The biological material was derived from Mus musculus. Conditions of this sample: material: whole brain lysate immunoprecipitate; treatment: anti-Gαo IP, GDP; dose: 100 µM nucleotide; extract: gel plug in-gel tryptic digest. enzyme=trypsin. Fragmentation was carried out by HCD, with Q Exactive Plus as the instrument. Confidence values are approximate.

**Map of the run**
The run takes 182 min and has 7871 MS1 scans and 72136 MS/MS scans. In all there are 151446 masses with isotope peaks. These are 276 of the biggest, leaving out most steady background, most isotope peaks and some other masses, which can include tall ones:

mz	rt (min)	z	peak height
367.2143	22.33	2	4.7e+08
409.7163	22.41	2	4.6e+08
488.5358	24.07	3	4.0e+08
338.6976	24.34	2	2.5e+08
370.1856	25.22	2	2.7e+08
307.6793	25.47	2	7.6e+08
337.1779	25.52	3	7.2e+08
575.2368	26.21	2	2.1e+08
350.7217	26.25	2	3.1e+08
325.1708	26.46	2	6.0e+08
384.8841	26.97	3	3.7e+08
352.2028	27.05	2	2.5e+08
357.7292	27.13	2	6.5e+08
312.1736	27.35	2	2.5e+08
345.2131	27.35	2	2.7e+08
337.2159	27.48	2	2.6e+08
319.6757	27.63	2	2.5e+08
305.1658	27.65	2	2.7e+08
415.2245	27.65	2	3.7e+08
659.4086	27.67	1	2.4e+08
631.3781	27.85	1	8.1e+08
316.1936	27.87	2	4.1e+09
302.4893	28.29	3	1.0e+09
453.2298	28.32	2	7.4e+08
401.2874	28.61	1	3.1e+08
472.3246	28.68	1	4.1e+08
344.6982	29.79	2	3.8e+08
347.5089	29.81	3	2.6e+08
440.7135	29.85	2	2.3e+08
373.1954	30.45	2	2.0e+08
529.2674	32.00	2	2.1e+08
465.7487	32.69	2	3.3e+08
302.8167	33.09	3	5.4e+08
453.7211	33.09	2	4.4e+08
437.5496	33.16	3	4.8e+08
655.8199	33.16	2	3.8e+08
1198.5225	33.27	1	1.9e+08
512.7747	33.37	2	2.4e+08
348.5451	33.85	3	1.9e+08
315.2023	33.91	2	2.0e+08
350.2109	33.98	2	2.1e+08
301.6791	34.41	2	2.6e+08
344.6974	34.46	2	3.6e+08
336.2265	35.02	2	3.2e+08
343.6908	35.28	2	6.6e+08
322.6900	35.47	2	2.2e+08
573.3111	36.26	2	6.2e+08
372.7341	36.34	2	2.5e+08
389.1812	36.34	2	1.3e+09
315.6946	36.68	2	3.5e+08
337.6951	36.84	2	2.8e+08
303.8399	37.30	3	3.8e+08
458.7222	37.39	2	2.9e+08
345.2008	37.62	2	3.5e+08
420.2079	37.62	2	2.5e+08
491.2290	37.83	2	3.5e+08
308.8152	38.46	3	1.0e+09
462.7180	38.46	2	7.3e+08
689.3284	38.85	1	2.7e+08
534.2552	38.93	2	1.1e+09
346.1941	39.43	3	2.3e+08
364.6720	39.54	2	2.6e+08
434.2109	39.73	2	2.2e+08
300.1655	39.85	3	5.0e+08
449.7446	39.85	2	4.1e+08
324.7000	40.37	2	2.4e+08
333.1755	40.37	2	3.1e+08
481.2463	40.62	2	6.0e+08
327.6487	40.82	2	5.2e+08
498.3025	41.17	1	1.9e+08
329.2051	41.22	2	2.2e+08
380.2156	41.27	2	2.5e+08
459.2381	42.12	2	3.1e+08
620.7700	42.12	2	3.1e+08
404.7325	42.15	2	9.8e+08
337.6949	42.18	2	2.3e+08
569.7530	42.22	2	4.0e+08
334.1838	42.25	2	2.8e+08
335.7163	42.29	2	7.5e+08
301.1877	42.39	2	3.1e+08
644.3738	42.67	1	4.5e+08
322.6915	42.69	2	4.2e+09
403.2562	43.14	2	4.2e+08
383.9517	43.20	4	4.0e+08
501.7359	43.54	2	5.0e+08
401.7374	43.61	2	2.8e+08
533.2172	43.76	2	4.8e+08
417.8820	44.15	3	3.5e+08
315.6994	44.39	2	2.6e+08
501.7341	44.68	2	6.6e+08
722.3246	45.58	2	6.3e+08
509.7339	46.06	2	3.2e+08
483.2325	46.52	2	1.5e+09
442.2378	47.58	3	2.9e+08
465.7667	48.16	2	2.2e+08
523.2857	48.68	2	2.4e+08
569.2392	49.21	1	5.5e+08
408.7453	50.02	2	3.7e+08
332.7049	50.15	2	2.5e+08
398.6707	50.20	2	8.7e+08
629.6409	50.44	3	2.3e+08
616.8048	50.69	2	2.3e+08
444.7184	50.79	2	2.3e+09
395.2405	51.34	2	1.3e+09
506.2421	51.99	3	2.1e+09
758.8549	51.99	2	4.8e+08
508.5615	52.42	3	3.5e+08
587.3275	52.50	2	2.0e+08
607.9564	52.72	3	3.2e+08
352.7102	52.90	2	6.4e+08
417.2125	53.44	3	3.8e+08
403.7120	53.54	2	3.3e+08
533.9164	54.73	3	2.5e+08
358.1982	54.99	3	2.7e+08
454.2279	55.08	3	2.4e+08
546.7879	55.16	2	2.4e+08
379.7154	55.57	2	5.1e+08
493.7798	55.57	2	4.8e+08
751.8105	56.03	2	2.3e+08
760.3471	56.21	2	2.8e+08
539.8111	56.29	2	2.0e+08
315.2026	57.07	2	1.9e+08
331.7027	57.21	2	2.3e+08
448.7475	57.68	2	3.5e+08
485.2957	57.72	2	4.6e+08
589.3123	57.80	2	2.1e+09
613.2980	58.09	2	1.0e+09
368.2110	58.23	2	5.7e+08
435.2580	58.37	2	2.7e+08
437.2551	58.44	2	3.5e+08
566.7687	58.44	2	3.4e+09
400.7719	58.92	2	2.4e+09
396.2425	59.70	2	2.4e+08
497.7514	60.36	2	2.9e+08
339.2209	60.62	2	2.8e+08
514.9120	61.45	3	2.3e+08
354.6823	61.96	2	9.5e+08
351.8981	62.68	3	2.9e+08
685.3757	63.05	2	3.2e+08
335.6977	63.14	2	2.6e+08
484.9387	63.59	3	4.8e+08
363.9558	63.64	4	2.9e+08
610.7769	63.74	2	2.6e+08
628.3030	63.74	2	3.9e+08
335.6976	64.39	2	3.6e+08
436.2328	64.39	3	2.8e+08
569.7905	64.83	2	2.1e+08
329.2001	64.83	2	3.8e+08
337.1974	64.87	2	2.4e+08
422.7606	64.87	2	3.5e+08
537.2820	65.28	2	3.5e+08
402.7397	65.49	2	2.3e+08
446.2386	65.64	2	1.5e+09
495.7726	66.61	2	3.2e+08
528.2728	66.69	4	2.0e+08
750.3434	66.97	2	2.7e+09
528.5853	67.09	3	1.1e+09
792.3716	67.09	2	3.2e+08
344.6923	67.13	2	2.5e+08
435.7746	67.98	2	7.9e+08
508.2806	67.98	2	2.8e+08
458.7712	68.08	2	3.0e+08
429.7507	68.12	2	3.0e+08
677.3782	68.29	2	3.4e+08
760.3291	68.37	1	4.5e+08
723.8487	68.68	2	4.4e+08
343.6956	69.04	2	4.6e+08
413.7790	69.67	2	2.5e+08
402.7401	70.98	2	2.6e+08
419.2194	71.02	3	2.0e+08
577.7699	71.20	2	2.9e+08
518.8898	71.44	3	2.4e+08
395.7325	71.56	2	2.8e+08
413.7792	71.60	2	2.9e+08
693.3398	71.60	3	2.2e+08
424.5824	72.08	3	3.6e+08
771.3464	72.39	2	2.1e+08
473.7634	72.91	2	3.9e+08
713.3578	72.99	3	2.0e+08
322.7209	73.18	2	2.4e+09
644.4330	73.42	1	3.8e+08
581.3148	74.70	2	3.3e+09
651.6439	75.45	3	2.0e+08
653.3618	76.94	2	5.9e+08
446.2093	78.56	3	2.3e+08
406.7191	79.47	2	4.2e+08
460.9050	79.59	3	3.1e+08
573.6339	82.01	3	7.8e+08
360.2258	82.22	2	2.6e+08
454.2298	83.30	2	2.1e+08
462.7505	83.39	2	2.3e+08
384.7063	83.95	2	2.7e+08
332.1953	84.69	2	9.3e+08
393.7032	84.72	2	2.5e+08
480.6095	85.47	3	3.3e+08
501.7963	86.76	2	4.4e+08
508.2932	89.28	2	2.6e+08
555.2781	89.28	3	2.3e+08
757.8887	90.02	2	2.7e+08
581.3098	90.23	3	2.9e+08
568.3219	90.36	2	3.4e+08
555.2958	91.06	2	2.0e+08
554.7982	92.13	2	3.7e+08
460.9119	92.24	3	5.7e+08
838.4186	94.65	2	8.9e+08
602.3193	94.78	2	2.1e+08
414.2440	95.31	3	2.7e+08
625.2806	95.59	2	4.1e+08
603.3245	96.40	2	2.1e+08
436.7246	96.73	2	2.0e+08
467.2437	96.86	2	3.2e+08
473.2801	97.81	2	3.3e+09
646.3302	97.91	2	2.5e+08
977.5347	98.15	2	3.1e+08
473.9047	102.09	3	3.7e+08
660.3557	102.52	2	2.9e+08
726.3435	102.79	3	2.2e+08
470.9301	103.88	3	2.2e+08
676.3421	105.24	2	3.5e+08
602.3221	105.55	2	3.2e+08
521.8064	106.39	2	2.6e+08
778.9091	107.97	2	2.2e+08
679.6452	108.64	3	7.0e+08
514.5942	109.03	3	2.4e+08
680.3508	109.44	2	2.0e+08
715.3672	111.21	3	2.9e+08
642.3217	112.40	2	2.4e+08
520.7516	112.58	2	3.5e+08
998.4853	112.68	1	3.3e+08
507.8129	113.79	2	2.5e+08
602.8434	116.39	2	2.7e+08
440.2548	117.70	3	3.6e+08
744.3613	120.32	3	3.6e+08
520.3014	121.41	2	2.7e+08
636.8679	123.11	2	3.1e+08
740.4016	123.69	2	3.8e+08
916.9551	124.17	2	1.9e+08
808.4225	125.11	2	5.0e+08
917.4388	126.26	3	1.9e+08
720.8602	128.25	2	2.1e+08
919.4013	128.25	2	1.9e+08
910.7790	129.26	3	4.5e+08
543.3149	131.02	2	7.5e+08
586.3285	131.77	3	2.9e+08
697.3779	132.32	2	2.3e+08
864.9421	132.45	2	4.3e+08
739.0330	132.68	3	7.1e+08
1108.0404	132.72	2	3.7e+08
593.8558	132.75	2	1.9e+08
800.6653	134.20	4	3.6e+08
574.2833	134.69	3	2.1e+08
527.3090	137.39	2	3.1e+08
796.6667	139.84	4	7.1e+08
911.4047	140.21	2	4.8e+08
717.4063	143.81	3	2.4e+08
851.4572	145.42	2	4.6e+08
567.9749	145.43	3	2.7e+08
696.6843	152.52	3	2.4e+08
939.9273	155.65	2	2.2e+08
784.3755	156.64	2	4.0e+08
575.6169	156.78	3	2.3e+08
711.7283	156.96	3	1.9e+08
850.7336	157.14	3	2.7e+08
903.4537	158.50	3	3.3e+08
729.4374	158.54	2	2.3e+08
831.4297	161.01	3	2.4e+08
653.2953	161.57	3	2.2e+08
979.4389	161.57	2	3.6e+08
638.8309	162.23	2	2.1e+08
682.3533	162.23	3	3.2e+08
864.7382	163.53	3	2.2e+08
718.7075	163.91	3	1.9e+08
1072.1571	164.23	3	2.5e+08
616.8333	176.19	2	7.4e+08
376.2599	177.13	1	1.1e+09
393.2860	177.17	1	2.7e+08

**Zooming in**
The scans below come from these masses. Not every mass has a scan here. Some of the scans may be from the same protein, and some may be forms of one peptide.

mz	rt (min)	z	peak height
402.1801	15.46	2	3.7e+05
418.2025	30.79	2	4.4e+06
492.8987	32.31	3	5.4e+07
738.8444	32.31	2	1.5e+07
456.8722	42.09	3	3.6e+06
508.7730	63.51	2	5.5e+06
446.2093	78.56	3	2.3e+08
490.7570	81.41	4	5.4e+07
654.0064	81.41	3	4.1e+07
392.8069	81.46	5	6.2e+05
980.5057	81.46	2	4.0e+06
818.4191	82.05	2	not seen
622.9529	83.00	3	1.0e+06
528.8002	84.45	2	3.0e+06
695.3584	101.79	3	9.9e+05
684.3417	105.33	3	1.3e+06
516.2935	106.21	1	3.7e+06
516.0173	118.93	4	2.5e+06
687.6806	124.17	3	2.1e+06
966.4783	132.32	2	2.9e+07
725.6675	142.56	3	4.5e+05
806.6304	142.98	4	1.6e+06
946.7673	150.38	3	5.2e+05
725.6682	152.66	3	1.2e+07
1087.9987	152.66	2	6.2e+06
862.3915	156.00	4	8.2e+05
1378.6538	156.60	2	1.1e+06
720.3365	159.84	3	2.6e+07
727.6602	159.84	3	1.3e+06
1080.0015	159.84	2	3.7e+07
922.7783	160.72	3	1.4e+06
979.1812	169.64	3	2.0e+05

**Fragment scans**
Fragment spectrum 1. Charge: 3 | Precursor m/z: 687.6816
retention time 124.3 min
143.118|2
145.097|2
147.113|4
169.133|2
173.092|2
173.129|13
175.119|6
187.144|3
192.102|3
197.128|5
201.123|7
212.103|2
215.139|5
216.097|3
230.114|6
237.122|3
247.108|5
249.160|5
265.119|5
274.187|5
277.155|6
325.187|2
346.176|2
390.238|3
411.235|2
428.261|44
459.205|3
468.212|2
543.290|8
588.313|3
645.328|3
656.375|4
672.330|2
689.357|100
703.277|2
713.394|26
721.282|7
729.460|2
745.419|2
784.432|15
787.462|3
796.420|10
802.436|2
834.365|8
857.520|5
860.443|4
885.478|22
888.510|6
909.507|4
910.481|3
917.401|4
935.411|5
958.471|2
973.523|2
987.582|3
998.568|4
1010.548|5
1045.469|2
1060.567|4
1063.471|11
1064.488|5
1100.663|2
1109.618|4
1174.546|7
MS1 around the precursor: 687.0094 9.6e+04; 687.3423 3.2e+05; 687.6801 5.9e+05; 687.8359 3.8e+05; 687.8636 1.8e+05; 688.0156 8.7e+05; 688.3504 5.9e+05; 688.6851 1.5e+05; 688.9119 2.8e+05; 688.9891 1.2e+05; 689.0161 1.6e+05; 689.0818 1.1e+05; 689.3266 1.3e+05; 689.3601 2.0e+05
Assigned peaks: -
Proposed sequence: none found

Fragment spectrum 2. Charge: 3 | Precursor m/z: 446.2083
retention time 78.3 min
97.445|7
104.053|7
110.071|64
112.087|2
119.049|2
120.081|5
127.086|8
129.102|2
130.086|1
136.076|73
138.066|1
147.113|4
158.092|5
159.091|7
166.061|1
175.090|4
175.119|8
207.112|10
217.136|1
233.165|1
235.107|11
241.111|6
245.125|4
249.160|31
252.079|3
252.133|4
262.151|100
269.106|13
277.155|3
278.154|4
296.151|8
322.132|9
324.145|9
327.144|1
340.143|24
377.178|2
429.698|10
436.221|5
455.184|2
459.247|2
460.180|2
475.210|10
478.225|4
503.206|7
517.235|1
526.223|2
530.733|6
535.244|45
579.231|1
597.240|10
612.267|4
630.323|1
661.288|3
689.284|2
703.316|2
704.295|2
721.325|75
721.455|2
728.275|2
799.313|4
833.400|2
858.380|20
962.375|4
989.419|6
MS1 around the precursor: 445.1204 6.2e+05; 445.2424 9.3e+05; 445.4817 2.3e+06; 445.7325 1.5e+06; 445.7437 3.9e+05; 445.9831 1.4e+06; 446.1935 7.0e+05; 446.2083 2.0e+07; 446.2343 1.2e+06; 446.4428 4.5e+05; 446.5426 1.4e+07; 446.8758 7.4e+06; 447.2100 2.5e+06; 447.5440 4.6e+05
Assigned peaks:
y1 +R	175.119
y2 +S	262.151
y3 +D	377.178
y4 +T	478.225
y5 +G	535.244
y6 +W	721.325
y7 +H	858.380
y7++	429.698
y8 +M	989.419
y9++ +A	530.733
y10++ +Y	612.267
b2 +IY	277.155
y1-NH3	158.092
y2-NH3	245.125
y5-H2O	517.235
y6-H2O	703.316
y6-NH3	704.295
a2	249.160
int(YA-CO)	207.112
int(YA)	235.107
int(MH-CO)	241.111
int(MH)	269.106
int(HW-CO)	296.151
int(HW)	324.145
int(AMH)	340.143
int(MHW)	455.184
int(WGTD)	460.180
int(YAMH)	503.206
int(AMHW)	526.223
M immonium	104.053
H immonium	110.071
R-NH3 immonium	112.087
Y immonium	136.076
W immonium	159.091
Proposed sequence: IYAMHWGTDSR
Estimated probability: 0.99

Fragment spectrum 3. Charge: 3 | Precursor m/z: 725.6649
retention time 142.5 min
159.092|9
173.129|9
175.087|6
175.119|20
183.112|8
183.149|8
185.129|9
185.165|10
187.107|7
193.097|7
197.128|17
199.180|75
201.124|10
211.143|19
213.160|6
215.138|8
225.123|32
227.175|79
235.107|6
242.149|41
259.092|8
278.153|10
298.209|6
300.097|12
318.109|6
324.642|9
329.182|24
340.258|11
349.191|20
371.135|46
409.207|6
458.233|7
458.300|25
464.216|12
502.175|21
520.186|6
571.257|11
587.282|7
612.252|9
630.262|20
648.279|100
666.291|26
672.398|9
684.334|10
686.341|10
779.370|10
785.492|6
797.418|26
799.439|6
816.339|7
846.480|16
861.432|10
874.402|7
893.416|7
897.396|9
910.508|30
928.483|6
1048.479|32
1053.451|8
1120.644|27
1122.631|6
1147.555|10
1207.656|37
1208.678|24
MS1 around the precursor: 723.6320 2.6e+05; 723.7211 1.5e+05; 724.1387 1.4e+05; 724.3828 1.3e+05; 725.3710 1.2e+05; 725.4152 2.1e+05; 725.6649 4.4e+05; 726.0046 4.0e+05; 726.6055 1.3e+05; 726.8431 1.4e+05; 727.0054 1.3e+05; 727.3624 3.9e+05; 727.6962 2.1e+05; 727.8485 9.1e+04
Assigned peaks:
y2 +MK	278.153
y3 +A	349.191
y4 +D	464.216
y5 +W[Oxidation]	666.291
y6 +I	779.370
y7 +N	893.416
y8 +C[Carbamidomethyl]	1053.451
b2 +LL	227.175
b3 +L	340.258
b8	861.432
y5-H2O	648.279
y5-H2O++	324.642
a2	199.180
int(LAG)	242.149
int(LLA)	298.209
int(DAM)	318.109
int(W[Oxidation]DAM)	520.186
W immonium	159.092
Proposed sequence: LLLAGYDDFNC[Carbamidomethyl]NIW[Oxidation]DAMK
Estimated probability: 0.90

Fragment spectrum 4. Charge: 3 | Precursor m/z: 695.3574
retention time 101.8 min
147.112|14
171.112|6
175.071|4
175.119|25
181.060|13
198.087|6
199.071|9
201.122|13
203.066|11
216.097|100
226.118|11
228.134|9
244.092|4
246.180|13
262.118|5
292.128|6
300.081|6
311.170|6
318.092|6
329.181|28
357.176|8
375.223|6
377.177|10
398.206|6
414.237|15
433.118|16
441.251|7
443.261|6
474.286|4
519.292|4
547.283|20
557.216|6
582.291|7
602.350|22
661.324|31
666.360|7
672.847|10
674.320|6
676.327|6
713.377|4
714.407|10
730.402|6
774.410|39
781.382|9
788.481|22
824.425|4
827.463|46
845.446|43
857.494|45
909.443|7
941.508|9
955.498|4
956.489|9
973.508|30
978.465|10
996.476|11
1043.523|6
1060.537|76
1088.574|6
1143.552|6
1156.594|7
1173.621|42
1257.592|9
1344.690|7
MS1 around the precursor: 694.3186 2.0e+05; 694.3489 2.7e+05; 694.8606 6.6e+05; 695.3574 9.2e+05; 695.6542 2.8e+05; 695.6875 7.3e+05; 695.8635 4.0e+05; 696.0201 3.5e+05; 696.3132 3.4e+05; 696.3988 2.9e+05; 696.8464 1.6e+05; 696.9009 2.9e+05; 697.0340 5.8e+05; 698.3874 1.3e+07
Assigned peaks:
y1 +K	147.112
y2 +V	246.180
y3 +E	375.223
y4 +V	474.286
y6 +GA	602.350
y7 +Q	730.402
y8 +P	827.463
y8++	414.237
y9 +N	941.508
y10 +F	1088.574
y17++	978.465
b4	519.292
b5 +F	666.360
b6 +D	781.382
b7 +Q	909.443
b8 +S	996.476
b9 +F	1143.552
b10 +N	1257.592
y7-NH3	713.377
int(GAV)	228.134
int(GAVE)	357.176
int(PQGAVE)	582.291
Proposed sequence: KVYQFDQSFNPQGAVEVK
Estimated probability: 0.90

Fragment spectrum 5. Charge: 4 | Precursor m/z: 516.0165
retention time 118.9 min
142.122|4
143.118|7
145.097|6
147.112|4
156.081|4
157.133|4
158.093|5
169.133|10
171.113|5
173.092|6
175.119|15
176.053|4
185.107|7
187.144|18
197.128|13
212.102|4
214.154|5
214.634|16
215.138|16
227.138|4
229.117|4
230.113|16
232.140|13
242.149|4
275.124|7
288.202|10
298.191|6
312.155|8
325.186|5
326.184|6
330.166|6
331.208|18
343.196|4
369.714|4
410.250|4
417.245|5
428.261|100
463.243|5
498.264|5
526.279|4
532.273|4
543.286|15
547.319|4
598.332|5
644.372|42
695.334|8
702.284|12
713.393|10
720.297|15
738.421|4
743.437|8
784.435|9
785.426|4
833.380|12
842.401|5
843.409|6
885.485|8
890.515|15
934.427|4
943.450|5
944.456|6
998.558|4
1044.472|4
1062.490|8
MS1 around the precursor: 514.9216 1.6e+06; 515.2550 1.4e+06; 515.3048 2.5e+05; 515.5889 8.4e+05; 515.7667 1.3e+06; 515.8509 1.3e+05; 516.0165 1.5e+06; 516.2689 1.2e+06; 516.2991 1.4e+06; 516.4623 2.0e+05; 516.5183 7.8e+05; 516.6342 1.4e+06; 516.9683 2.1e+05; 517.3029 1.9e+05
Assigned peaks:
y1 +R	175.119
y2 +G	232.140
y3 +V	331.208
y4 +P	428.261
y4++	214.634
y5 +D	543.286
y7 +GL	713.393
y8 +A	784.435
y9 +T	885.485
y10 +I	998.558
b7	720.297
b8 +L	833.380
b9 +T	934.427
b10 +Q	1062.490
y1-NH3	158.093
y4-H2O	410.250
b7-H2O	702.284
b10-H2O	1044.472
int(GL-CO)	143.118
int(TA-CO)	145.097
int(PV-CO)	169.133
int(GL)	171.113
int(TA)	173.092
int(TL-CO)	187.144
int(PV)	197.128
int(TQ-H2O)	212.102
int(QI-CO)	214.154
int(TL)	215.138
int(LD)	229.117
int(TQ)	230.113
int(QI)	242.149
int(DPV)	312.155
int(LTQ-H2O)	325.186
int(LTQ)	343.196
Proposed sequence: KAC[Carbamidomethyl]GDSTLTQITAGLDPVGR at M+1
Estimated probability: 0.99

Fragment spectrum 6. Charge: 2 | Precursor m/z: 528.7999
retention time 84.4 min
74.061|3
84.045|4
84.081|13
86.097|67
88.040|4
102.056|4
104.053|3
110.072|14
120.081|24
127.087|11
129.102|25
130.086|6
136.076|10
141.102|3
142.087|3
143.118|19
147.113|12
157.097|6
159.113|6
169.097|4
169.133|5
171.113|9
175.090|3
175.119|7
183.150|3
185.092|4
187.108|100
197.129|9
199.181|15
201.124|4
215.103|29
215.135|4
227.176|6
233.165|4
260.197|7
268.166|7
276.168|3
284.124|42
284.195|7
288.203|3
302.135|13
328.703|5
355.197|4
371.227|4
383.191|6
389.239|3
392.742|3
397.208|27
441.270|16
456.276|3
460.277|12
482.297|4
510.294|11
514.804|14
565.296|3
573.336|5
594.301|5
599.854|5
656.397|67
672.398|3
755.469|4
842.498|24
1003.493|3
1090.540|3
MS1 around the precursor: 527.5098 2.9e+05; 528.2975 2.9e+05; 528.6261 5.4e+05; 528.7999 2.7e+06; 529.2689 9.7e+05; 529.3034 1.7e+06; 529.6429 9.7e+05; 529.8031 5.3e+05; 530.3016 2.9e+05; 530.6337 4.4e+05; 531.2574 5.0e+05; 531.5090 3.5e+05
Assigned peaks:
y1 +K	147.113
y2 +I	260.197
y3 +E	389.239
y4 +A	460.277
y6 +PV	656.397
y6++	328.703
y7 +V	755.469
y8 +S	842.498
b2 +DV	215.103
b3 +S	302.135
y1-H2O	129.102
y1-NH3	130.086
y3-H2O	371.227
b3-H2O	284.124
b4-H2O	383.191
a1	88.040
a2	187.108
int(VA-CO)	143.118
int(VP-CO)	169.133
int(VA)	171.113
int(VP)	197.129
int(PVA)	268.166
int(PVAE)	397.208
int(PVAEI)	510.294
E-H2O immonium	84.045
K-NH3 immonium	84.081
L/I immonium	86.097
E immonium	102.056
Proposed sequence: DVSVPVAEIK
Estimated probability: 0.99

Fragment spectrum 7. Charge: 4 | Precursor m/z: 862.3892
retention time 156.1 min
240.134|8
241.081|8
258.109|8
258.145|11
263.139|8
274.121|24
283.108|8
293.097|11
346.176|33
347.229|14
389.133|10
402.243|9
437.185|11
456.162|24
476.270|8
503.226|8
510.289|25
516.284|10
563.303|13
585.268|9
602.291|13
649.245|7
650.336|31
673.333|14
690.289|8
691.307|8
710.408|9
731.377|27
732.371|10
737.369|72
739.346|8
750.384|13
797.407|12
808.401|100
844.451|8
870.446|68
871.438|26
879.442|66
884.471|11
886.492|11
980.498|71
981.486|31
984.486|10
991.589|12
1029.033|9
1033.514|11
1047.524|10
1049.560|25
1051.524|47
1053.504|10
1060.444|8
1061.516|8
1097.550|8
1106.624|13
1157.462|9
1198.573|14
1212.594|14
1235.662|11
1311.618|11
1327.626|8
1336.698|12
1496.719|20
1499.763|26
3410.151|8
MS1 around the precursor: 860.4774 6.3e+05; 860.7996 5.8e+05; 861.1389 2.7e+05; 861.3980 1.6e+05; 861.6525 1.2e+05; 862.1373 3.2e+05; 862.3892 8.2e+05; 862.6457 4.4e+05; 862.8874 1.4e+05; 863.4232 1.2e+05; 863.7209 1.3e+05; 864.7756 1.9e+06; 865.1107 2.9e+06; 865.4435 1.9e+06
Assigned peaks:
y3 +SLK	347.229
y4 +Y	510.289
y6 +SI	710.408
y7 +C[Carbamidomethyl]	870.446
y9 +NI	1097.550
y10 +D	1212.594
b6-H2O	690.289
Proposed sequence: SSWVM[Oxidation]TC[Carbamidomethyl]AYAPSGNFVAC[Carbamidomethyl]GGLDNIC[Carbamidomethyl]SIYSLK at M+2
Estimated probability: 0.45
Other candidates: SSW[Oxidation]VMTC[Carbamidomethyl]AYAPSGNFVAC[Carbamidomethyl]GGLDNIC[Carbamidomethyl]SIYSLK at M+2 0.10; another sequence or form 0.45

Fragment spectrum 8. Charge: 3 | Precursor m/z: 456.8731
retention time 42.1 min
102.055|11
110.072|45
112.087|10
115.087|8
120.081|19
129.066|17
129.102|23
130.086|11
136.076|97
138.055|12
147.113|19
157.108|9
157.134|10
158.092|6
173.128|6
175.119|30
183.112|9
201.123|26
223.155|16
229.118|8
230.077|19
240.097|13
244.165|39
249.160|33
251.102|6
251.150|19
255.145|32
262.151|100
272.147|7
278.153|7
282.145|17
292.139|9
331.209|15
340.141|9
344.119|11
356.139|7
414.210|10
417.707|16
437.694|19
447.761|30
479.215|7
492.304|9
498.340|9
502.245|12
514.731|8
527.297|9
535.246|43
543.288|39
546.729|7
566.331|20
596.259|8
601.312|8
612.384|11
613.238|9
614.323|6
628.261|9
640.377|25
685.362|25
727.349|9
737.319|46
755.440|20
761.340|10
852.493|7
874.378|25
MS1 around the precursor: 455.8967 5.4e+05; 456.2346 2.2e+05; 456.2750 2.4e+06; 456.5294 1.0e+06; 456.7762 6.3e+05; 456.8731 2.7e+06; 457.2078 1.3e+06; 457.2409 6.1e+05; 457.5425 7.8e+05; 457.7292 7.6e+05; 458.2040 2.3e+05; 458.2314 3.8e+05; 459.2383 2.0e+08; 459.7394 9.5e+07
Relative to scan 2, the neutral mass is about 31.99 Da heavier. Shared peaks include scan 2's y1, y2 and y5. Shifted by that mass, divided by the ion's charge: scan 2's y9++ to 546.729, y10++ to 628.261.
Assigned peaks:
y1 +R	175.119
y2 +S	262.151
y5 +GTD	535.246
y6 +W[Oxidation]	737.319
y7 +H	874.378
y7++	437.694
y9++ +AM[Oxidation]	546.729
y10++ +Y	628.261
y1-H2O	157.108
y1-NH3	158.092
y9-CH4SO++	514.731
y10-CH4SO++	596.259
a2	249.160
int(AM[Oxidation]H)	356.139
H immonium	110.072
R-NH3 immonium	112.087
Y immonium	136.076
Proposed sequence: IYAM[Oxidation]HW[Oxidation]GTDSR
Estimated probability: 0.90

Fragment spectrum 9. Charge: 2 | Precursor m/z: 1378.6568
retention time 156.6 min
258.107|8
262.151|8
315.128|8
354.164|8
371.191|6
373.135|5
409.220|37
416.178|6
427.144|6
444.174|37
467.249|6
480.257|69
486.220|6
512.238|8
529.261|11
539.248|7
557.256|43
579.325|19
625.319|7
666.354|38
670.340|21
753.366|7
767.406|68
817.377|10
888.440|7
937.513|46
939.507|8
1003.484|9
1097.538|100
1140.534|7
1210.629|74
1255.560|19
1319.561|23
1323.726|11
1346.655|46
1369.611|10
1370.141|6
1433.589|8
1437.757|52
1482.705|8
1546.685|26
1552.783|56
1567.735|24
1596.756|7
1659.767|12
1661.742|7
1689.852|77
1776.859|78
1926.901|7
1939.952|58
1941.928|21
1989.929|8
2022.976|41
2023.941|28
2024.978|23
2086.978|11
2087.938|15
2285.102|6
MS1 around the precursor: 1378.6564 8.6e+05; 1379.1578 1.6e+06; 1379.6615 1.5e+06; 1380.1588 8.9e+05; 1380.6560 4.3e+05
Assigned peaks:
y2 +SR	262.151
y3 +F	409.220
y4 +A	480.257
y5 +V	579.325
y6 +S	666.354
y7 +T	767.406
y9 +GI	937.513
y10 +C[Carbamidomethyl]	1097.538
y11 +I	1210.629
y12 +I	1323.726
y13 +N	1437.757
y14 +D	1552.783
y15 +H	1689.852
y16 +S	1776.859
y17 +Y	1939.952
y18 +M[Oxidation]	2086.978
b3 +ADQ	315.128
b4 +E	444.174
b5 +L	557.256
b6 +L	670.340
b7 +M[Oxidation]	817.377
b11	1319.561
b12 +N	1433.589
b13 +I	1546.685
b14 +I	1659.767
b17 +C[Carbamidomethyl]GI	1989.929
y18-CH4SO	2022.976
b4-NH3	427.144
b5-H2O	539.248
b10-CH4SO	1140.534
b11-CH4SO	1255.560
b12-CH4SO	1369.611
a4	416.178
a5	529.261
prec-CH4SO++	1346.655
prec-NH3++	1370.141
int(QE)	258.107
int(QEL)	371.191
int(DQE)	373.135
int(DQEL)	486.220
Proposed sequence: ADQELLM[Oxidation]YSHDNIIC[Carbamidomethyl]GITSVAFSR
Estimated probability: 0.99

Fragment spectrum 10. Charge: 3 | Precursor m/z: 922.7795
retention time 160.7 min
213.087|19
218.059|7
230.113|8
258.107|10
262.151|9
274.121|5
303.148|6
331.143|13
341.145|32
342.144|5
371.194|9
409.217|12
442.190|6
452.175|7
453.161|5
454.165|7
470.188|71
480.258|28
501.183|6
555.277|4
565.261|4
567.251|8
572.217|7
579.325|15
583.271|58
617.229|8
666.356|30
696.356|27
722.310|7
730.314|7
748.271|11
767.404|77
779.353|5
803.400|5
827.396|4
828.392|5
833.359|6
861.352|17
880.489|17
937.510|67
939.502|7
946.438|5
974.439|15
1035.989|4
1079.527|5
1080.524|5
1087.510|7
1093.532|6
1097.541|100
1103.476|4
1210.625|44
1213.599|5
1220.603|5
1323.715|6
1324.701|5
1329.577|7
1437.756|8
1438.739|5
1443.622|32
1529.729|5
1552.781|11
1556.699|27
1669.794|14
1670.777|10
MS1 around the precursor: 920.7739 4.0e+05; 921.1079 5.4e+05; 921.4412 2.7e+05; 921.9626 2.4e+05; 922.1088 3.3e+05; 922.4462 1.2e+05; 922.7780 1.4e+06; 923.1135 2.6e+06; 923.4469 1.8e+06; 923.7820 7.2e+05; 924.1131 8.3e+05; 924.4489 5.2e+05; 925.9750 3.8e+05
Relative to scan 9, this peptide measures about 10.02 Da heavier. Recurring here: that scan's y6, y7, y9, y10, y11, y12, y13 and y14. Shifted by that mass: scan 9's b7 to 827.396, b11 to 1329.577, b12 to 1443.622, b13 to 1556.699, b14 to 1669.794.
Assigned peaks:
y2 +SR	262.151
y3 +F	409.217
y4 +A	480.258
y5 +V	579.325
y6 +S	666.356
y7 +T	767.404
y8 +I	880.489
y9 +G	937.510
y10 +C[Carbamidomethyl]	1097.541
y11 +I	1210.625
y12 +I	1323.715
y13 +N	1437.756
y14 +D	1552.781
y18++	1035.989
y21++ +ELL	1213.599
b2 +[Delta:H(2)C(2)]-AD	213.087
b3 +Q	341.145
b4 +E	470.188
b5 +L	583.271
b6 +L	696.356
b7 +M	827.396
b11	1329.577
b12 +N	1443.622
b12++	722.310
b13 +I	1556.699
b14 +I	1669.794
y10-H2O	1079.527
b4-H2O	452.175
b4-NH3	453.161
b5-H2O	565.261
a4	442.190
a5	555.277
int(C[Carbamidomethyl]G)	218.059
int(QE-CO)	230.113
int(QE)	258.107
int(IC[Carbamidomethyl])	274.121
int(IC[Carbamidomethyl]G)	331.143
int(QEL)	371.194
int(SHDN)	454.165
b7 M+1	828.392
y10-H2O M+1	1080.524
Proposed sequence: [Delta:H(2)C(2)]-ADQELLMYSHDNIIC[Carbamidomethyl]GITSVAFSR
Estimated probability: 0.80
Other candidates: another sequence or form 0.20

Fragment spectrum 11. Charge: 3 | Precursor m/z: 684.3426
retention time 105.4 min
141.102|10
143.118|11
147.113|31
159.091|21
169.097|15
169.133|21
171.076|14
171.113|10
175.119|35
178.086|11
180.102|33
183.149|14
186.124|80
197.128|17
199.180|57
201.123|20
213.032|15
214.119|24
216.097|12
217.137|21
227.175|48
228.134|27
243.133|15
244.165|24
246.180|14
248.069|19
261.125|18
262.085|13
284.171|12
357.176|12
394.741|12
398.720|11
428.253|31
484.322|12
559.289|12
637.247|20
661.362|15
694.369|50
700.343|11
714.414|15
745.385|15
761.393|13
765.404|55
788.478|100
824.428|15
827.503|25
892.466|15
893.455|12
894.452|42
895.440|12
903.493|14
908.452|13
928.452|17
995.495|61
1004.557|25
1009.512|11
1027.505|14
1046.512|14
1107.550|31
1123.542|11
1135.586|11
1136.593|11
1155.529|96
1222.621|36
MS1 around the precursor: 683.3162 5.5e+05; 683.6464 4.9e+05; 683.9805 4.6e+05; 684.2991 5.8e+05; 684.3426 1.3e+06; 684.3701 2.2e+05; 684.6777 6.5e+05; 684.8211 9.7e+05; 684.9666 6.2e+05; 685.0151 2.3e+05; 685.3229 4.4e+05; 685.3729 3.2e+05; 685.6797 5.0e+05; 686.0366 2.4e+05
Assigned peaks:
y1 +R	175.119
y6	788.478
y6++	394.741
y7 +D	903.493
y8 +T	1004.557
y9 +M	1135.586
y10 +S	1222.621
b3 +GGL	228.134
b4 +E	357.176
y9-H2O++	559.289
y9 M+1	1136.593
Proposed sequence: GGLEGQSSISMTDPQFLKR
Estimated probability: 0.90

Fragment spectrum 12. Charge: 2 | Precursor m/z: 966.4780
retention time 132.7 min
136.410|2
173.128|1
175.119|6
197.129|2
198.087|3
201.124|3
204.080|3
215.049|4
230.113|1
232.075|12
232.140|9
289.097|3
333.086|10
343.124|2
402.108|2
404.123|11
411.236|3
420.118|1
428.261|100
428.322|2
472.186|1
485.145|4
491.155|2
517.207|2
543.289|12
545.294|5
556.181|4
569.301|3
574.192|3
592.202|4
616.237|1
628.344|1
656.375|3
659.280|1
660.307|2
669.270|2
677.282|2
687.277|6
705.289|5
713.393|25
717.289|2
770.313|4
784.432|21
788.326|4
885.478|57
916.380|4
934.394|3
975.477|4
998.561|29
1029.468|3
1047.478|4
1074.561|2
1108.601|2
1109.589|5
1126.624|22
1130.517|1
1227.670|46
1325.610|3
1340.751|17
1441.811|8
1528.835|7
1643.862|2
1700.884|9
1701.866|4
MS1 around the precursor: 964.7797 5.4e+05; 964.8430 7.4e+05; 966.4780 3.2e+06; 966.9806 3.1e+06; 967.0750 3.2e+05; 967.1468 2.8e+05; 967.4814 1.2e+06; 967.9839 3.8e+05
Assigned peaks:
y1 +R	175.119
y2 +G	232.140
y4 +PV	428.261
y5 +D	543.289
y6 +L	656.375
y7 +G	713.393
y8 +A	784.432
y9 +T	885.478
y10 +I	998.561
y11 +Q	1126.624
y12 +T	1227.670
y13 +L	1340.751
y14 +T	1441.811
y15 +S	1528.835
y16 +D	1643.862
y17 +G	1700.884
b2 +AC[Carbamidomethyl]	232.075
b3 +G	289.097
b4 +D	404.123
b5 +S	491.155
b6 +T	592.202
b7 +L	705.289
b9 +TQ	934.394
b10 +I	1047.478
y4-NH3	411.236
y11-NH3	1109.589
b6-H2O	574.192
b7-H2O	687.277
b8-H2O	788.326
b9-H2O	916.380
b10-H2O	1029.468
b11-H2O	1130.517
a2	204.080
int(PV)	197.129
int(TQ)	230.113
int(C[Carbamidomethyl]GD)	333.086
int(C[Carbamidomethyl]GDS)	420.118
Proposed sequence: AC[Carbamidomethyl]GDSTLTQITAGLDPVGR
Estimated probability: 0.99

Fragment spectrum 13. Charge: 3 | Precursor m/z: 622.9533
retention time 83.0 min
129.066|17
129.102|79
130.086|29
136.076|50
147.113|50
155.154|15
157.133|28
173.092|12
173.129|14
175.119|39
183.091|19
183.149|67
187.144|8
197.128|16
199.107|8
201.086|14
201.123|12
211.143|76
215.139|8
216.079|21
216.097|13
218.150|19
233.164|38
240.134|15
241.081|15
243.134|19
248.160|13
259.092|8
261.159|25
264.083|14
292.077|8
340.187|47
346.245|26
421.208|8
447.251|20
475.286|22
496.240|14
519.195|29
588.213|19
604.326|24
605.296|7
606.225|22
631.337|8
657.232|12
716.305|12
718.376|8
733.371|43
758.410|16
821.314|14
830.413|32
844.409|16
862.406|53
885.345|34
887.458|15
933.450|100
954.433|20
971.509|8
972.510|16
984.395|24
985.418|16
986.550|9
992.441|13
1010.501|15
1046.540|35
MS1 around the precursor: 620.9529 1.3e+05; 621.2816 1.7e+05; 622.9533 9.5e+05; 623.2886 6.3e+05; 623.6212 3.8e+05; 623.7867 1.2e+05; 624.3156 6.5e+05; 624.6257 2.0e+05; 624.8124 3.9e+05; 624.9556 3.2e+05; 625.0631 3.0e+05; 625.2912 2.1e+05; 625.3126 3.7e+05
Assigned peaks: -
Proposed sequence: unknown

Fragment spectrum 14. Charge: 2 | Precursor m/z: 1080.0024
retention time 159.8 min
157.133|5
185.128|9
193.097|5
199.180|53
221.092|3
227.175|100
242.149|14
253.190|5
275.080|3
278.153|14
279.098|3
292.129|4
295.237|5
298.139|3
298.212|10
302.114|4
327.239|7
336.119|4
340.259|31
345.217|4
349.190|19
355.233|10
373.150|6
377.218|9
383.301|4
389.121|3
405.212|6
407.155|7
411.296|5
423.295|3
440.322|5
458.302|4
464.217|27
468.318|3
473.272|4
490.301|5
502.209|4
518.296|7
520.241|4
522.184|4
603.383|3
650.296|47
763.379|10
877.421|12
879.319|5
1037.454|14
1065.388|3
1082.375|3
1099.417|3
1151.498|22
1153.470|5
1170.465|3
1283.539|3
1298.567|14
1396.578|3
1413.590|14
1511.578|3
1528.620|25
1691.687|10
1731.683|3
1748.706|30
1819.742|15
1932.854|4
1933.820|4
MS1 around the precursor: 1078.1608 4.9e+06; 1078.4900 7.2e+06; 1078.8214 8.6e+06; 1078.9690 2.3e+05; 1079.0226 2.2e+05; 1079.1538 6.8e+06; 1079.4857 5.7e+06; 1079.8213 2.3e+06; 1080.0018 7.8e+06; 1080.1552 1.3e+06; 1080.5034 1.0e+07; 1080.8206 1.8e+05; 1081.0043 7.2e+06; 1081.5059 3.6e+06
Against scan 3, this peptide measures about 15.98 Da lighter. Shared peaks include scan 3's b2, b3, y2, y3 and y4. Shifted by that mass: scan 3's y5 to 650.296, y6 to 763.379, y7 to 877.421, y8 to 1037.454.
Assigned peaks:
y2 +MK	278.153
y3 +A	349.190
y4 +D	464.217
y5 +W	650.296
y6 +I	763.379
y7 +N	877.421
y8 +C[Carbamidomethyl]	1037.454
y9 +N	1151.498
y10 +F	1298.567
y11 +D	1413.590
y12 +D	1528.620
y13 +Y	1691.687
y14 +G	1748.706
y15 +A	1819.742
b2 +LL	227.175
b3 +L	340.259
b4 +A	411.296
b5 +G	468.318
y12-NH3	1511.578
y14-NH3	1731.683
a2	199.180
a4	383.301
a5	440.322
int(LA-CO)	157.133
int(LA)	185.128
int(GY-CO)	193.097
int(GY)	221.092
int(LAG)	242.149
int(NC[Carbamidomethyl])	275.080
int(YD)	279.098
int(AGY)	292.129
int(LLA)	298.212
int(WD)	302.114
int(GYD)	336.119
int(LLAG)	355.233
int(WDA)	373.150
int(NC[Carbamidomethyl]N)	389.121
int(LAGY)	405.212
int(AGYD)	407.155
int(NC[Carbamidomethyl]NI)	502.209
Proposed sequence: LLLAGYDDFNC[Carbamidomethyl]NIWDAMK
Estimated probability: 0.99

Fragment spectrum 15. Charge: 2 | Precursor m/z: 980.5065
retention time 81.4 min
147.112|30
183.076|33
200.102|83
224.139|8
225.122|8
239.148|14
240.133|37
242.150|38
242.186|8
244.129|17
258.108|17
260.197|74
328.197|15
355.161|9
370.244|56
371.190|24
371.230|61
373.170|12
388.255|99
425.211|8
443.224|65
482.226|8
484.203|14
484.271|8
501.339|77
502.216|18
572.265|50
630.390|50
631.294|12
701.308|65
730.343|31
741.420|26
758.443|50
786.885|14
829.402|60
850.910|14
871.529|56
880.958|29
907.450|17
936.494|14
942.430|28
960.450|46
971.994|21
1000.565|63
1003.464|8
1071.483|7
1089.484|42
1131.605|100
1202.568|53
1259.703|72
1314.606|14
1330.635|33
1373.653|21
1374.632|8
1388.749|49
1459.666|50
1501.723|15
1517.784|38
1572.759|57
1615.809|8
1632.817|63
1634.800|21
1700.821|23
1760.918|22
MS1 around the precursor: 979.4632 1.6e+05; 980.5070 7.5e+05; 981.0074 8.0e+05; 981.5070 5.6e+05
Assigned peaks:
y1 +K	147.112
y2 +L	260.197
y3 +Q	388.255
y4 +I	501.339
y5 +E	630.390
y6 +Q	758.443
y7 +I	871.529
y8 +E	1000.565
y9 +M	1131.605
y10 +K	1259.703
y11 +E	1388.749
y12 +E	1517.784
y13 +D	1632.817
y14 +K	1760.918
y14++	880.958
b2 +AQ	200.102
b3 +K	328.197
b4 +D	443.224
b5 +E	572.265
b6 +E	701.308
b7 +K	829.402
b8 +M	960.450
b9 +E	1089.484
b10 +I	1202.568
b11 +Q	1330.635
b12 +E	1459.666
b12++	730.343
b13 +I	1572.759
b13++	786.885
b14 +Q	1700.821
b14++	850.910
b15++ +L	907.450
y2-H2O	242.186
y3-H2O	370.244
y3-NH3	371.230
y6-NH3	741.420
y13-NH3	1615.809
b2-NH3	183.076
b4-H2O	425.211
b8-H2O	942.430
b9-H2O	1071.483
prec-NH3++	971.994
int(IQ)	242.150
int(KD)	244.129
int(QE)	258.108
int(KDE-H2O)	355.161
int(EIQ)	371.190
int(KDE)	373.170
int(KDEE)	502.216
Proposed sequence: AQKDEEKMEIQEIQLK
Estimated probability: 0.99

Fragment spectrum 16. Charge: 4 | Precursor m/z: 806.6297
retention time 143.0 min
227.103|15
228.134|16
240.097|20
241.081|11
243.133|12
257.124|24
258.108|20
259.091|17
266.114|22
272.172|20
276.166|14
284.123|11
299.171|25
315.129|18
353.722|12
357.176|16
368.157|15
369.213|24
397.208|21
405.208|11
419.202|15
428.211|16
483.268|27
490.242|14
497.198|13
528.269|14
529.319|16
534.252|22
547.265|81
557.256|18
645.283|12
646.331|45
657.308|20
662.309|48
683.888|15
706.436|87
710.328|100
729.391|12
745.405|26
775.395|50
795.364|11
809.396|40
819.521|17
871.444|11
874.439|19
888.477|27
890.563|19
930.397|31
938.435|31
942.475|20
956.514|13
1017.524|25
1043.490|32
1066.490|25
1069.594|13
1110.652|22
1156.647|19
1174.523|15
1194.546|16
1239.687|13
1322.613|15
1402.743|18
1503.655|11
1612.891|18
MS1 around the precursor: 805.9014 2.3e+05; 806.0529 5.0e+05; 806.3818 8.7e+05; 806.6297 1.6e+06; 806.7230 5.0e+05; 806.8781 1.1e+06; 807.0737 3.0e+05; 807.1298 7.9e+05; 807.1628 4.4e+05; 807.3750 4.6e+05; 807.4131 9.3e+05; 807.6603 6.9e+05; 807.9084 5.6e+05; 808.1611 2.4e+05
Assigned peaks: -
Proposed sequence: no peptide assigned

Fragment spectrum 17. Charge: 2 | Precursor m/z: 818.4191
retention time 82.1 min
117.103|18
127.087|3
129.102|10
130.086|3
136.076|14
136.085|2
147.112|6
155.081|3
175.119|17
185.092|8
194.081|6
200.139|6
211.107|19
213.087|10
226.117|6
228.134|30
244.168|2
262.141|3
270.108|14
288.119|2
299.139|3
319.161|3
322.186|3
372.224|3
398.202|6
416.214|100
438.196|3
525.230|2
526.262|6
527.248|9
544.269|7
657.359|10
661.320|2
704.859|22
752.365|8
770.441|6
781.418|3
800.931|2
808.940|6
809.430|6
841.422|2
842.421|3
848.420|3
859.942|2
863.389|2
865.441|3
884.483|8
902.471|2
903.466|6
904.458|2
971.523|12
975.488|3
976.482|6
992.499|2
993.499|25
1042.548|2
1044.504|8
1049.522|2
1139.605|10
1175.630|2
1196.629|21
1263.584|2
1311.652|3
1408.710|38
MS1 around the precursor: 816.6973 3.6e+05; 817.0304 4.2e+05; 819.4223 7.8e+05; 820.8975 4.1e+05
Assigned peaks:
y1 +K	147.112
y2 +D	262.141
y3 +G	319.161
y4 +P	416.214
y5 +Q	544.269
y6 +L	657.359
y7 +L	770.441
y8 +N	884.483
y9 +S	971.523
y10 +A	1042.548
y11 +P	1139.605
y12 +G	1196.629
y13 +D	1311.652
y14 +P	1408.710
y14++	704.859
b2 +VQ	228.134
b8	752.365
y1-H2O	129.102
y1-NH3	130.086
y4-H2O	398.202
y5-H2O	526.262
y5-NH3	527.248
b2-NH3	211.107
a2	200.139
int(GP-CO)	127.087
int(GP)	155.081
int(PD-CO)	185.092
int(PD)	213.087
int(QP)	226.117
int(PDG)	270.108
int(PDGPA)	438.196
int(PDGPAS)	525.230
Proposed sequence: VQPDGPASNLLQPGDK
Estimated probability: 0.99

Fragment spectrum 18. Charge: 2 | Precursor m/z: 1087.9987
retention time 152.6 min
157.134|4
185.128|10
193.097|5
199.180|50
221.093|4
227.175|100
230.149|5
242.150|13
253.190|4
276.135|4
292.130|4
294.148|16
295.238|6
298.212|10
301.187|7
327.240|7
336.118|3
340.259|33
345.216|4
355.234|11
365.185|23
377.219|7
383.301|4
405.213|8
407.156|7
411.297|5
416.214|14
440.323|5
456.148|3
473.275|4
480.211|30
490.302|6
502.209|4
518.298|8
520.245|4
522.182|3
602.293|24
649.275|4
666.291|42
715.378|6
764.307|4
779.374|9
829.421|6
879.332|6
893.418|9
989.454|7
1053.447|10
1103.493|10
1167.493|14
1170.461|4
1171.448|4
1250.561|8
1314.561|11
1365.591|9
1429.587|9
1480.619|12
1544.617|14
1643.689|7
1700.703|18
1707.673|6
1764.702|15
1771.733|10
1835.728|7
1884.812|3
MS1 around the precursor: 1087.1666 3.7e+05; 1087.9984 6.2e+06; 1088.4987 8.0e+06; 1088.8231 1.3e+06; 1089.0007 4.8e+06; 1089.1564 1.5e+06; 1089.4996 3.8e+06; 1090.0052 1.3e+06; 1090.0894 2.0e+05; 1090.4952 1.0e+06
The same neutral mass as scan 3, at another charge, but 10 min later. A modification may sit on another residue here, which would move the fragments between the two sites. The peaks in common include that scan's b2, b3, y5, y6, y7 and y8.
Assigned peaks:
y2 +M[Oxidation]K	294.148
y3 +A	365.185
y4 +D	480.211
y5 +W	666.291
y6 +I	779.374
y7 +N	893.418
y8 +C[Carbamidomethyl]	1053.447
y9 +N	1167.493
y10 +F	1314.561
y11 +D	1429.587
y12 +D	1544.617
y13 +Y	1707.673
y14 +G	1764.702
y15 +A	1835.728
b2 +LL	227.175
b3 +L	340.259
b4 +A	411.297
y2-CH4SO	230.149
y2-H2O	276.135
y3-CH4SO	301.187
y4-CH4SO	416.214
y5-CH4SO	602.293
y6-CH4SO	715.378
y7-CH4SO	829.421
y8-CH4SO	989.454
y9-CH4SO	1103.493
y10-CH4SO	1250.561
y11-CH4SO	1365.591
y12-CH4SO	1480.619
y13-CH4SO	1643.689
y14-CH4SO	1700.703
y15-CH4SO	1771.733
y16-CH4SO	1884.812
a2	199.180
a4	383.301
int(LA-CO)	157.134
int(LA)	185.128
int(GY-CO)	193.097
int(GY)	221.093
int(LAG)	242.150
int(AGY)	292.130
int(LLA)	298.212
int(GYD)	336.118
int(LLAG)	355.234
int(LAGY)	405.213
int(AGYD)	407.156
int(NC[Carbamidomethyl]NI)	502.209
Proposed sequence: LLLAGYDDFNC[Carbamidomethyl]NIWDAM[Oxidation]K
Estimated probability: 0.99

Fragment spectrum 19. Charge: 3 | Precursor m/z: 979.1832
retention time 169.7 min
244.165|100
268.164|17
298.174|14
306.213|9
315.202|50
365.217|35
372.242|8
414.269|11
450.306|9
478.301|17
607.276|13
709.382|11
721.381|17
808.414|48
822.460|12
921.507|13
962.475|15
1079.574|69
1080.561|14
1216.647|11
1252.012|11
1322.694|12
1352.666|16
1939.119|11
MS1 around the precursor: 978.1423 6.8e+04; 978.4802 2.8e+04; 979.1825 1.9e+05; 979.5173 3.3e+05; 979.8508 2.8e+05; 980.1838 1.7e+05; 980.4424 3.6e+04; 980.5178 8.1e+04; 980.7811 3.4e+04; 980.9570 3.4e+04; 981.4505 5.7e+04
Assigned peaks:
y2 +PK	244.165
y3 +A	315.202
y4 +V	414.269
y7 +GSY	721.381
y8 +S	808.414
y9 +L	921.507
y11 +GT	1079.574
y14 +SGV	1322.694
b3 +[Delta:H(2)C(2)]-LGA	268.164
b4 +P	365.217
b5 +I	478.301
b8 +SSG	709.382
b9 +L	822.460
y3-NH3	298.174
a5	450.306
Proposed sequence: [Delta:H(2)C(2)]-LGAPISSGLSDLFDLTSGVGTLSGSYVAPK
Estimated probability: 0.40
Other candidates: another sequence or form 0.60

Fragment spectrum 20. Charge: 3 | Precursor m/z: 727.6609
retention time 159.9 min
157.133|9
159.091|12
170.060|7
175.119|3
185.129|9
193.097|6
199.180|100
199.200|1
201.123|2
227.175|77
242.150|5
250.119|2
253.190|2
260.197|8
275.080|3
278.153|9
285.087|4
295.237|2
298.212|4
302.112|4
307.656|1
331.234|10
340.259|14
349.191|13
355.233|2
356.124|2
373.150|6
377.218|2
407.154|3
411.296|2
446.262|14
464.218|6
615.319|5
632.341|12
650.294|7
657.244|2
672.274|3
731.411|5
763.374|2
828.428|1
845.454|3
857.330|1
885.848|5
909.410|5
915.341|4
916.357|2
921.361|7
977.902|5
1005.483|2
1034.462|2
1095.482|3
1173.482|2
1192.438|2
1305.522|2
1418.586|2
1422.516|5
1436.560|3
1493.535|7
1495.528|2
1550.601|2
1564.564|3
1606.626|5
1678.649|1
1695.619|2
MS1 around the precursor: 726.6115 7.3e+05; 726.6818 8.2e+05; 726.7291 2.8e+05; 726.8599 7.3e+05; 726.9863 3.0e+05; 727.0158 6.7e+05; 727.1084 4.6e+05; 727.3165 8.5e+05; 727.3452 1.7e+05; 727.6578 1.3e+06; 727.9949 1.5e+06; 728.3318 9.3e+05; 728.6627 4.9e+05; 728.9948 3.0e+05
Compared with scan 14, this peptide measures about 21.97 Da heavier. Recurring here: scan 14's b2, b3, b4, y2, y3, y4, y5 and y6. Shifted by that mass: that scan's y12 to 1550.601.
Assigned peaks:
y2 +MK	278.153
y3 +A	349.191
y4 +D	464.218
y5 +W	650.294
y6 +I	763.374
y12	1550.601
y13++ +Y	857.330
y14++ +G	885.848
y15++ +A	921.361
y16++ +L	977.902
y17++ +L	1034.462
b2 +LL	227.175
b3 +L	340.259
b4 +A	411.296
b12	1418.586
a2	199.180
int(LA-CO)	157.133
int(LA)	185.129
int(LAG)	242.150
int(NC[Carbamidomethyl])	275.080
int(LLA)	298.212
int(WD)	302.112
int(LLAG)	355.233
int(WDA)	373.150
int(AGYD)	407.154
W immonium	159.091
Proposed sequence: LLLAGYDDFNC[Carbamidomethyl]NIWDAMK, carrying a sodium ion in place of a proton (+21.982 Da) at an undetermined site
Estimated probability: 0.90

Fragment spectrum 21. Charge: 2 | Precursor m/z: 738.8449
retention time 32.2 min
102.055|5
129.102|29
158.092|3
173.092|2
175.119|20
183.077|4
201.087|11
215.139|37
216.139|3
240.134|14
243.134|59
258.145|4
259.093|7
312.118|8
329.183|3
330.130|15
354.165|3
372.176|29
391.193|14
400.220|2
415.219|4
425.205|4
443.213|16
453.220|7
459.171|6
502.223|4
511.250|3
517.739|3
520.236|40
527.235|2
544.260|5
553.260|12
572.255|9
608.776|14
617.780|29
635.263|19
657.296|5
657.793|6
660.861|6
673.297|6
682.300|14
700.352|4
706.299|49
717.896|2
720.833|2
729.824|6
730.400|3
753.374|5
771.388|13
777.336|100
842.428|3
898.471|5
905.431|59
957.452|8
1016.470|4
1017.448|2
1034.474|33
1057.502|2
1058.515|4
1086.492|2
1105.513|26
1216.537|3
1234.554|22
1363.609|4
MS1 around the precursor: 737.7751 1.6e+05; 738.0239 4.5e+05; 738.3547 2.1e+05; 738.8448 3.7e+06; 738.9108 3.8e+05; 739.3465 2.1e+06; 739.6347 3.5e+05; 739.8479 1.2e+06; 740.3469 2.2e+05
Assigned peaks:
y1 +R	175.119
y3 +SE	391.193
y4 +E	520.236
y5 +D	635.263
y6 +A	706.299
y7 +A	777.336
y8 +K	905.431
y8++	453.220
y9 +E	1034.474
y9++	517.739
y10 +A	1105.513
y10++	553.260
y11 +E	1234.554
y11++	617.780
y12++ +E	682.300
b2 +LE	243.134
b3 +E	372.176
b4 +A	443.213
b5 +E	572.255
b6 +K	700.352
b7 +A	771.388
b8 +A	842.428
b9 +D	957.452
b10 +E	1086.492
y1-NH3	158.092
y4-H2O	502.223
y9-H2O	1016.470
y9-NH3	1017.448
y11-H2O	1216.537
y11-H2O++	608.776
y12-H2O++	673.297
b3-H2O	354.165
b4-H2O	425.205
b7-H2O	753.374
a2	215.139
a4	415.219
a5	544.260
int(EA-CO)	173.092
int(EA-H2O)	183.077
int(EA)	201.087
int(EK-H2O)	240.134
int(EK)	258.145
int(EE)	259.093
int(EEA-H2O)	312.118
int(AEK)	329.183
int(EEA)	330.130
int(AEKA)	400.220
int(EEAE)	459.171
E immonium	102.055
Proposed sequence: LEEAEKAADESER
Estimated probability: 0.99

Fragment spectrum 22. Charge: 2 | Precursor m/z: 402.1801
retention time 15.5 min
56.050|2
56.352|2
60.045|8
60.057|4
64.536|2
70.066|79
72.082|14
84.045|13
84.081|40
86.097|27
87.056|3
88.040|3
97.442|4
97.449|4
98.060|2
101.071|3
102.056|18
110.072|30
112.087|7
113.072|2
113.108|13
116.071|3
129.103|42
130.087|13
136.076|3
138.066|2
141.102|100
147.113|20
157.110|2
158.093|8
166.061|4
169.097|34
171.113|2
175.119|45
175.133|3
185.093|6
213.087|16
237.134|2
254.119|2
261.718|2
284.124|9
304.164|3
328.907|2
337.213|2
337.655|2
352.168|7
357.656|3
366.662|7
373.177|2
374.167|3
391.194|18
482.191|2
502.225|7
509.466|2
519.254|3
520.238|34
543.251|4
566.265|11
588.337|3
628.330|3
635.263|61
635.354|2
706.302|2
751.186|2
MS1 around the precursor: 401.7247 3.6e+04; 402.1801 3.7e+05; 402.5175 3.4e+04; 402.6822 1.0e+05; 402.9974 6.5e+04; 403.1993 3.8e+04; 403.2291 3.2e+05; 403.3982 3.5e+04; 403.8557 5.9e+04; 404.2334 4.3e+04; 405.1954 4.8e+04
Relative to scan 21, the neutral mass is about 673.33 Da lighter. Recurring here: scan 21's y1, y3, y4, y5 and y6. Shifted by that mass: scan 21's b7 to 98.060 (b1 here), b8 to 169.097 (b2 here), b9 to 284.124 (b3 here).
Assigned peaks:
y1 +R	175.119
y2 +E	304.164
y3 +S	391.194
y4 +E	520.238
y5 +D	635.263
y6 +A	706.302
b1 +[Delta:H(2)C(2)]-A	98.060
b2 +A	169.097
b3 +D	284.124
y1-H2O	157.110
y1-NH3	158.093
y3-NH3	374.167
y4-H2O	502.225
b5-H2O	482.191
a1	70.066
a2	141.102
S immonium	60.045
E-H2O immonium	84.045
D immonium	88.040
E immonium	102.056
R-NH3 immonium	112.087
Proposed sequence: [Delta:H(2)C(2)]-AADESER
Estimated probability: 0.85
Other candidates: another sequence or form 0.15

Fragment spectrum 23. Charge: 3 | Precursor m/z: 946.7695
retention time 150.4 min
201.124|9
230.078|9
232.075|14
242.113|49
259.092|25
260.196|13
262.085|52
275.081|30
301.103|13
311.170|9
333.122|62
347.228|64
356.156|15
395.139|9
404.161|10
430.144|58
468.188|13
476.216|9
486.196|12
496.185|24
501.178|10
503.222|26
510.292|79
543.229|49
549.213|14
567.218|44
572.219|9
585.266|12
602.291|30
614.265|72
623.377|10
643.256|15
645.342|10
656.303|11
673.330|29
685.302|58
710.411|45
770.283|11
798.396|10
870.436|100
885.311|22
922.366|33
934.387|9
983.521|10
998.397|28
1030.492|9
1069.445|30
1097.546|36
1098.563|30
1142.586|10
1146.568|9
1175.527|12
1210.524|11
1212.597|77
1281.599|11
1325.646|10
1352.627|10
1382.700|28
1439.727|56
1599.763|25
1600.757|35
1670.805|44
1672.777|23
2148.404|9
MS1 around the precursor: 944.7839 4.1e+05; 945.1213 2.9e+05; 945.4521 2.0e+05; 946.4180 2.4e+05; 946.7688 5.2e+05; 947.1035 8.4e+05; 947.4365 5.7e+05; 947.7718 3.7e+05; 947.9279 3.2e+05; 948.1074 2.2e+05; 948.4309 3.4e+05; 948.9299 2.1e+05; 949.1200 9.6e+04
Assigned peaks:
y2 +LK	260.196
y3 +S	347.228
y4 +Y	510.292
y5 +I	623.377
y6 +S	710.411
y7 +C[Carbamidomethyl]	870.436
y8 +I	983.521
y9 +N	1097.546
y10 +D	1212.597
y12 +GL	1382.700
y13 +G	1439.727
y14 +C[Carbamidomethyl]	1599.763
y15 +A	1670.805
b2 +TC[Carbamidomethyl]	262.085
b3 +A	333.122
b4 +Y	496.185
b5 +A	567.218
b9	922.366
b10 +F	1069.445
b5-H2O	549.213
a4	468.188
int(SI)	201.124
int(DN)	230.078
int(C[Carbamidomethyl]A)	232.075
int(PSG)	242.113
int(C[Carbamidomethyl]GG)	275.081
int(PSGN)	356.156
int(C[Carbamidomethyl]AY)	395.139
int(PSGNF)	503.222
int(PSGNFV)	602.291
y14 M+1	1600.757
Proposed sequence: TC[Carbamidomethyl]AYAPSGNFVAC[Carbamidomethyl]GGLDNIC[Carbamidomethyl]SIYSLK
Estimated probability: 0.99

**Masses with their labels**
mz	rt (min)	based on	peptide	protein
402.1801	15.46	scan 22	[Delta:H(2)C(2)]-AADESER	Tpm1 (or a close relative)
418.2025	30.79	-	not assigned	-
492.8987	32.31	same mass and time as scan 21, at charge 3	LEEAEKAADESER	Tpm1 (or a close relative)
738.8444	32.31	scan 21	LEEAEKAADESER	Tpm1 (or a close relative)
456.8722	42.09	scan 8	IYAM[Oxidation]HW[Oxidation]GTDSR	Gnb2 (or a close relative)
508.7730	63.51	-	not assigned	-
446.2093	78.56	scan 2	IYAMHWGTDSR	Gnb2 (or a close relative)
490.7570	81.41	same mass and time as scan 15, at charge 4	AQKDEEKMEIQEIQLK	Tpm1
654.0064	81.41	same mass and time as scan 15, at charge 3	AQKDEEKMEIQEIQLK	Tpm1
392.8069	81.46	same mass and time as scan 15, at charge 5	AQKDEEKMEIQEIQLK	Tpm1
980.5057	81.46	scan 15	AQKDEEKMEIQEIQLK	Tpm1
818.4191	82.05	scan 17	VQPDGPASNLLQPGDK	Lrrc7
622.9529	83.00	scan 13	not assigned	-
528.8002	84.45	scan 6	DVSVPVAEIK	Pacs1
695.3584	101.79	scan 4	KVYQFDQSFNPQGAVEVK	Lrrc7
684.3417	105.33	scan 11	GGLEGQSSISMTDPQFLKR	Lrrc7
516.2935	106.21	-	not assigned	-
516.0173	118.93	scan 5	KAC[Carbamidomethyl]GDSTLTQITAGLDPVGR at M+1	Gnb2
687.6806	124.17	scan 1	not assigned	-
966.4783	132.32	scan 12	AC[Carbamidomethyl]GDSTLTQITAGLDPVGR	Gnb2
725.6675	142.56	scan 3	LLLAGYDDFNC[Carbamidomethyl]NIW[Oxidation]DAMK	Gnb2
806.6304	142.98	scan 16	not assigned	-
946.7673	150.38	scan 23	TC[Carbamidomethyl]AYAPSGNFVAC[Carbamidomethyl]GGLDNIC[Carbamidomethyl]SIYSLK	Gnb2
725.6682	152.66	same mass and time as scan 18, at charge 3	LLLAGYDDFNC[Carbamidomethyl]NIWDAM[Oxidation]K	Gnb2
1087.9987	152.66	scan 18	LLLAGYDDFNC[Carbamidomethyl]NIWDAM[Oxidation]K	Gnb2
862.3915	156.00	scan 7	SSWVM[Oxidation]TC[Carbamidomethyl]AYAPSGNFVAC[Carbamidomethyl]GGLDNIC[Carbamidomethyl]SIYSLK at M+2 (only a guess)	Gnb2, if the peptide is right
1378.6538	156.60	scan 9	ADQELLM[Oxidation]YSHDNIIC[Carbamidomethyl]GITSVAFSR	Gnb2
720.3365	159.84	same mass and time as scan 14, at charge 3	LLLAGYDDFNC[Carbamidomethyl]NIWDAMK	Gnb2
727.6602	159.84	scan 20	LLLAGYDDFNC[Carbamidomethyl]NIWDAMK, carrying a sodium ion in place of a proton (+21.982 Da) at an undetermined site	Gnb2
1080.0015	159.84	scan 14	LLLAGYDDFNC[Carbamidomethyl]NIWDAMK	Gnb2
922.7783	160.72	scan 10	[Delta:H(2)C(2)]-ADQELLMYSHDNIIC[Carbamidomethyl]GITSVAFSR (uncertain)	Gnb2, if the peptide is right
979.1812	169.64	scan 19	[Delta:H(2)C(2)]-LGAPISSGLSDLFDLTSGVGTLSGSYVAPK (only a guess)	Ap1b1, if the peptide is right

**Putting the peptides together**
- Scans 2, 3, 5, 8, 9, 12, 14, 18, 20 and 23: 6 peptides of Guanine nucleotide-binding protein G(I)/G(S)/G(T) subunit beta-2 (Gnb2, P62880). These scans cover residues 23-42, 58-68, 102-127, 257-280 and 284-301 of its 340 residues. 1 of the peptides could also come from a close relative. Scans 7 and 10 may belong here too.
- Scans 4, 11 and 17: 3 peptides of Leucine-rich repeat-containing protein 7 (Lrrc7, Q80TE7). These scans cover residues 1026-1043, 1150-1168 and 1437-1452 of its 1490 residues.
- Scans 15, 21 and 22: 3 peptides of Tropomyosin alpha-1 chain (Tpm1, P58771). These scans cover residues 113-125 and 134-149 of its 284 residues. 2 of the peptides could also come from a close relative.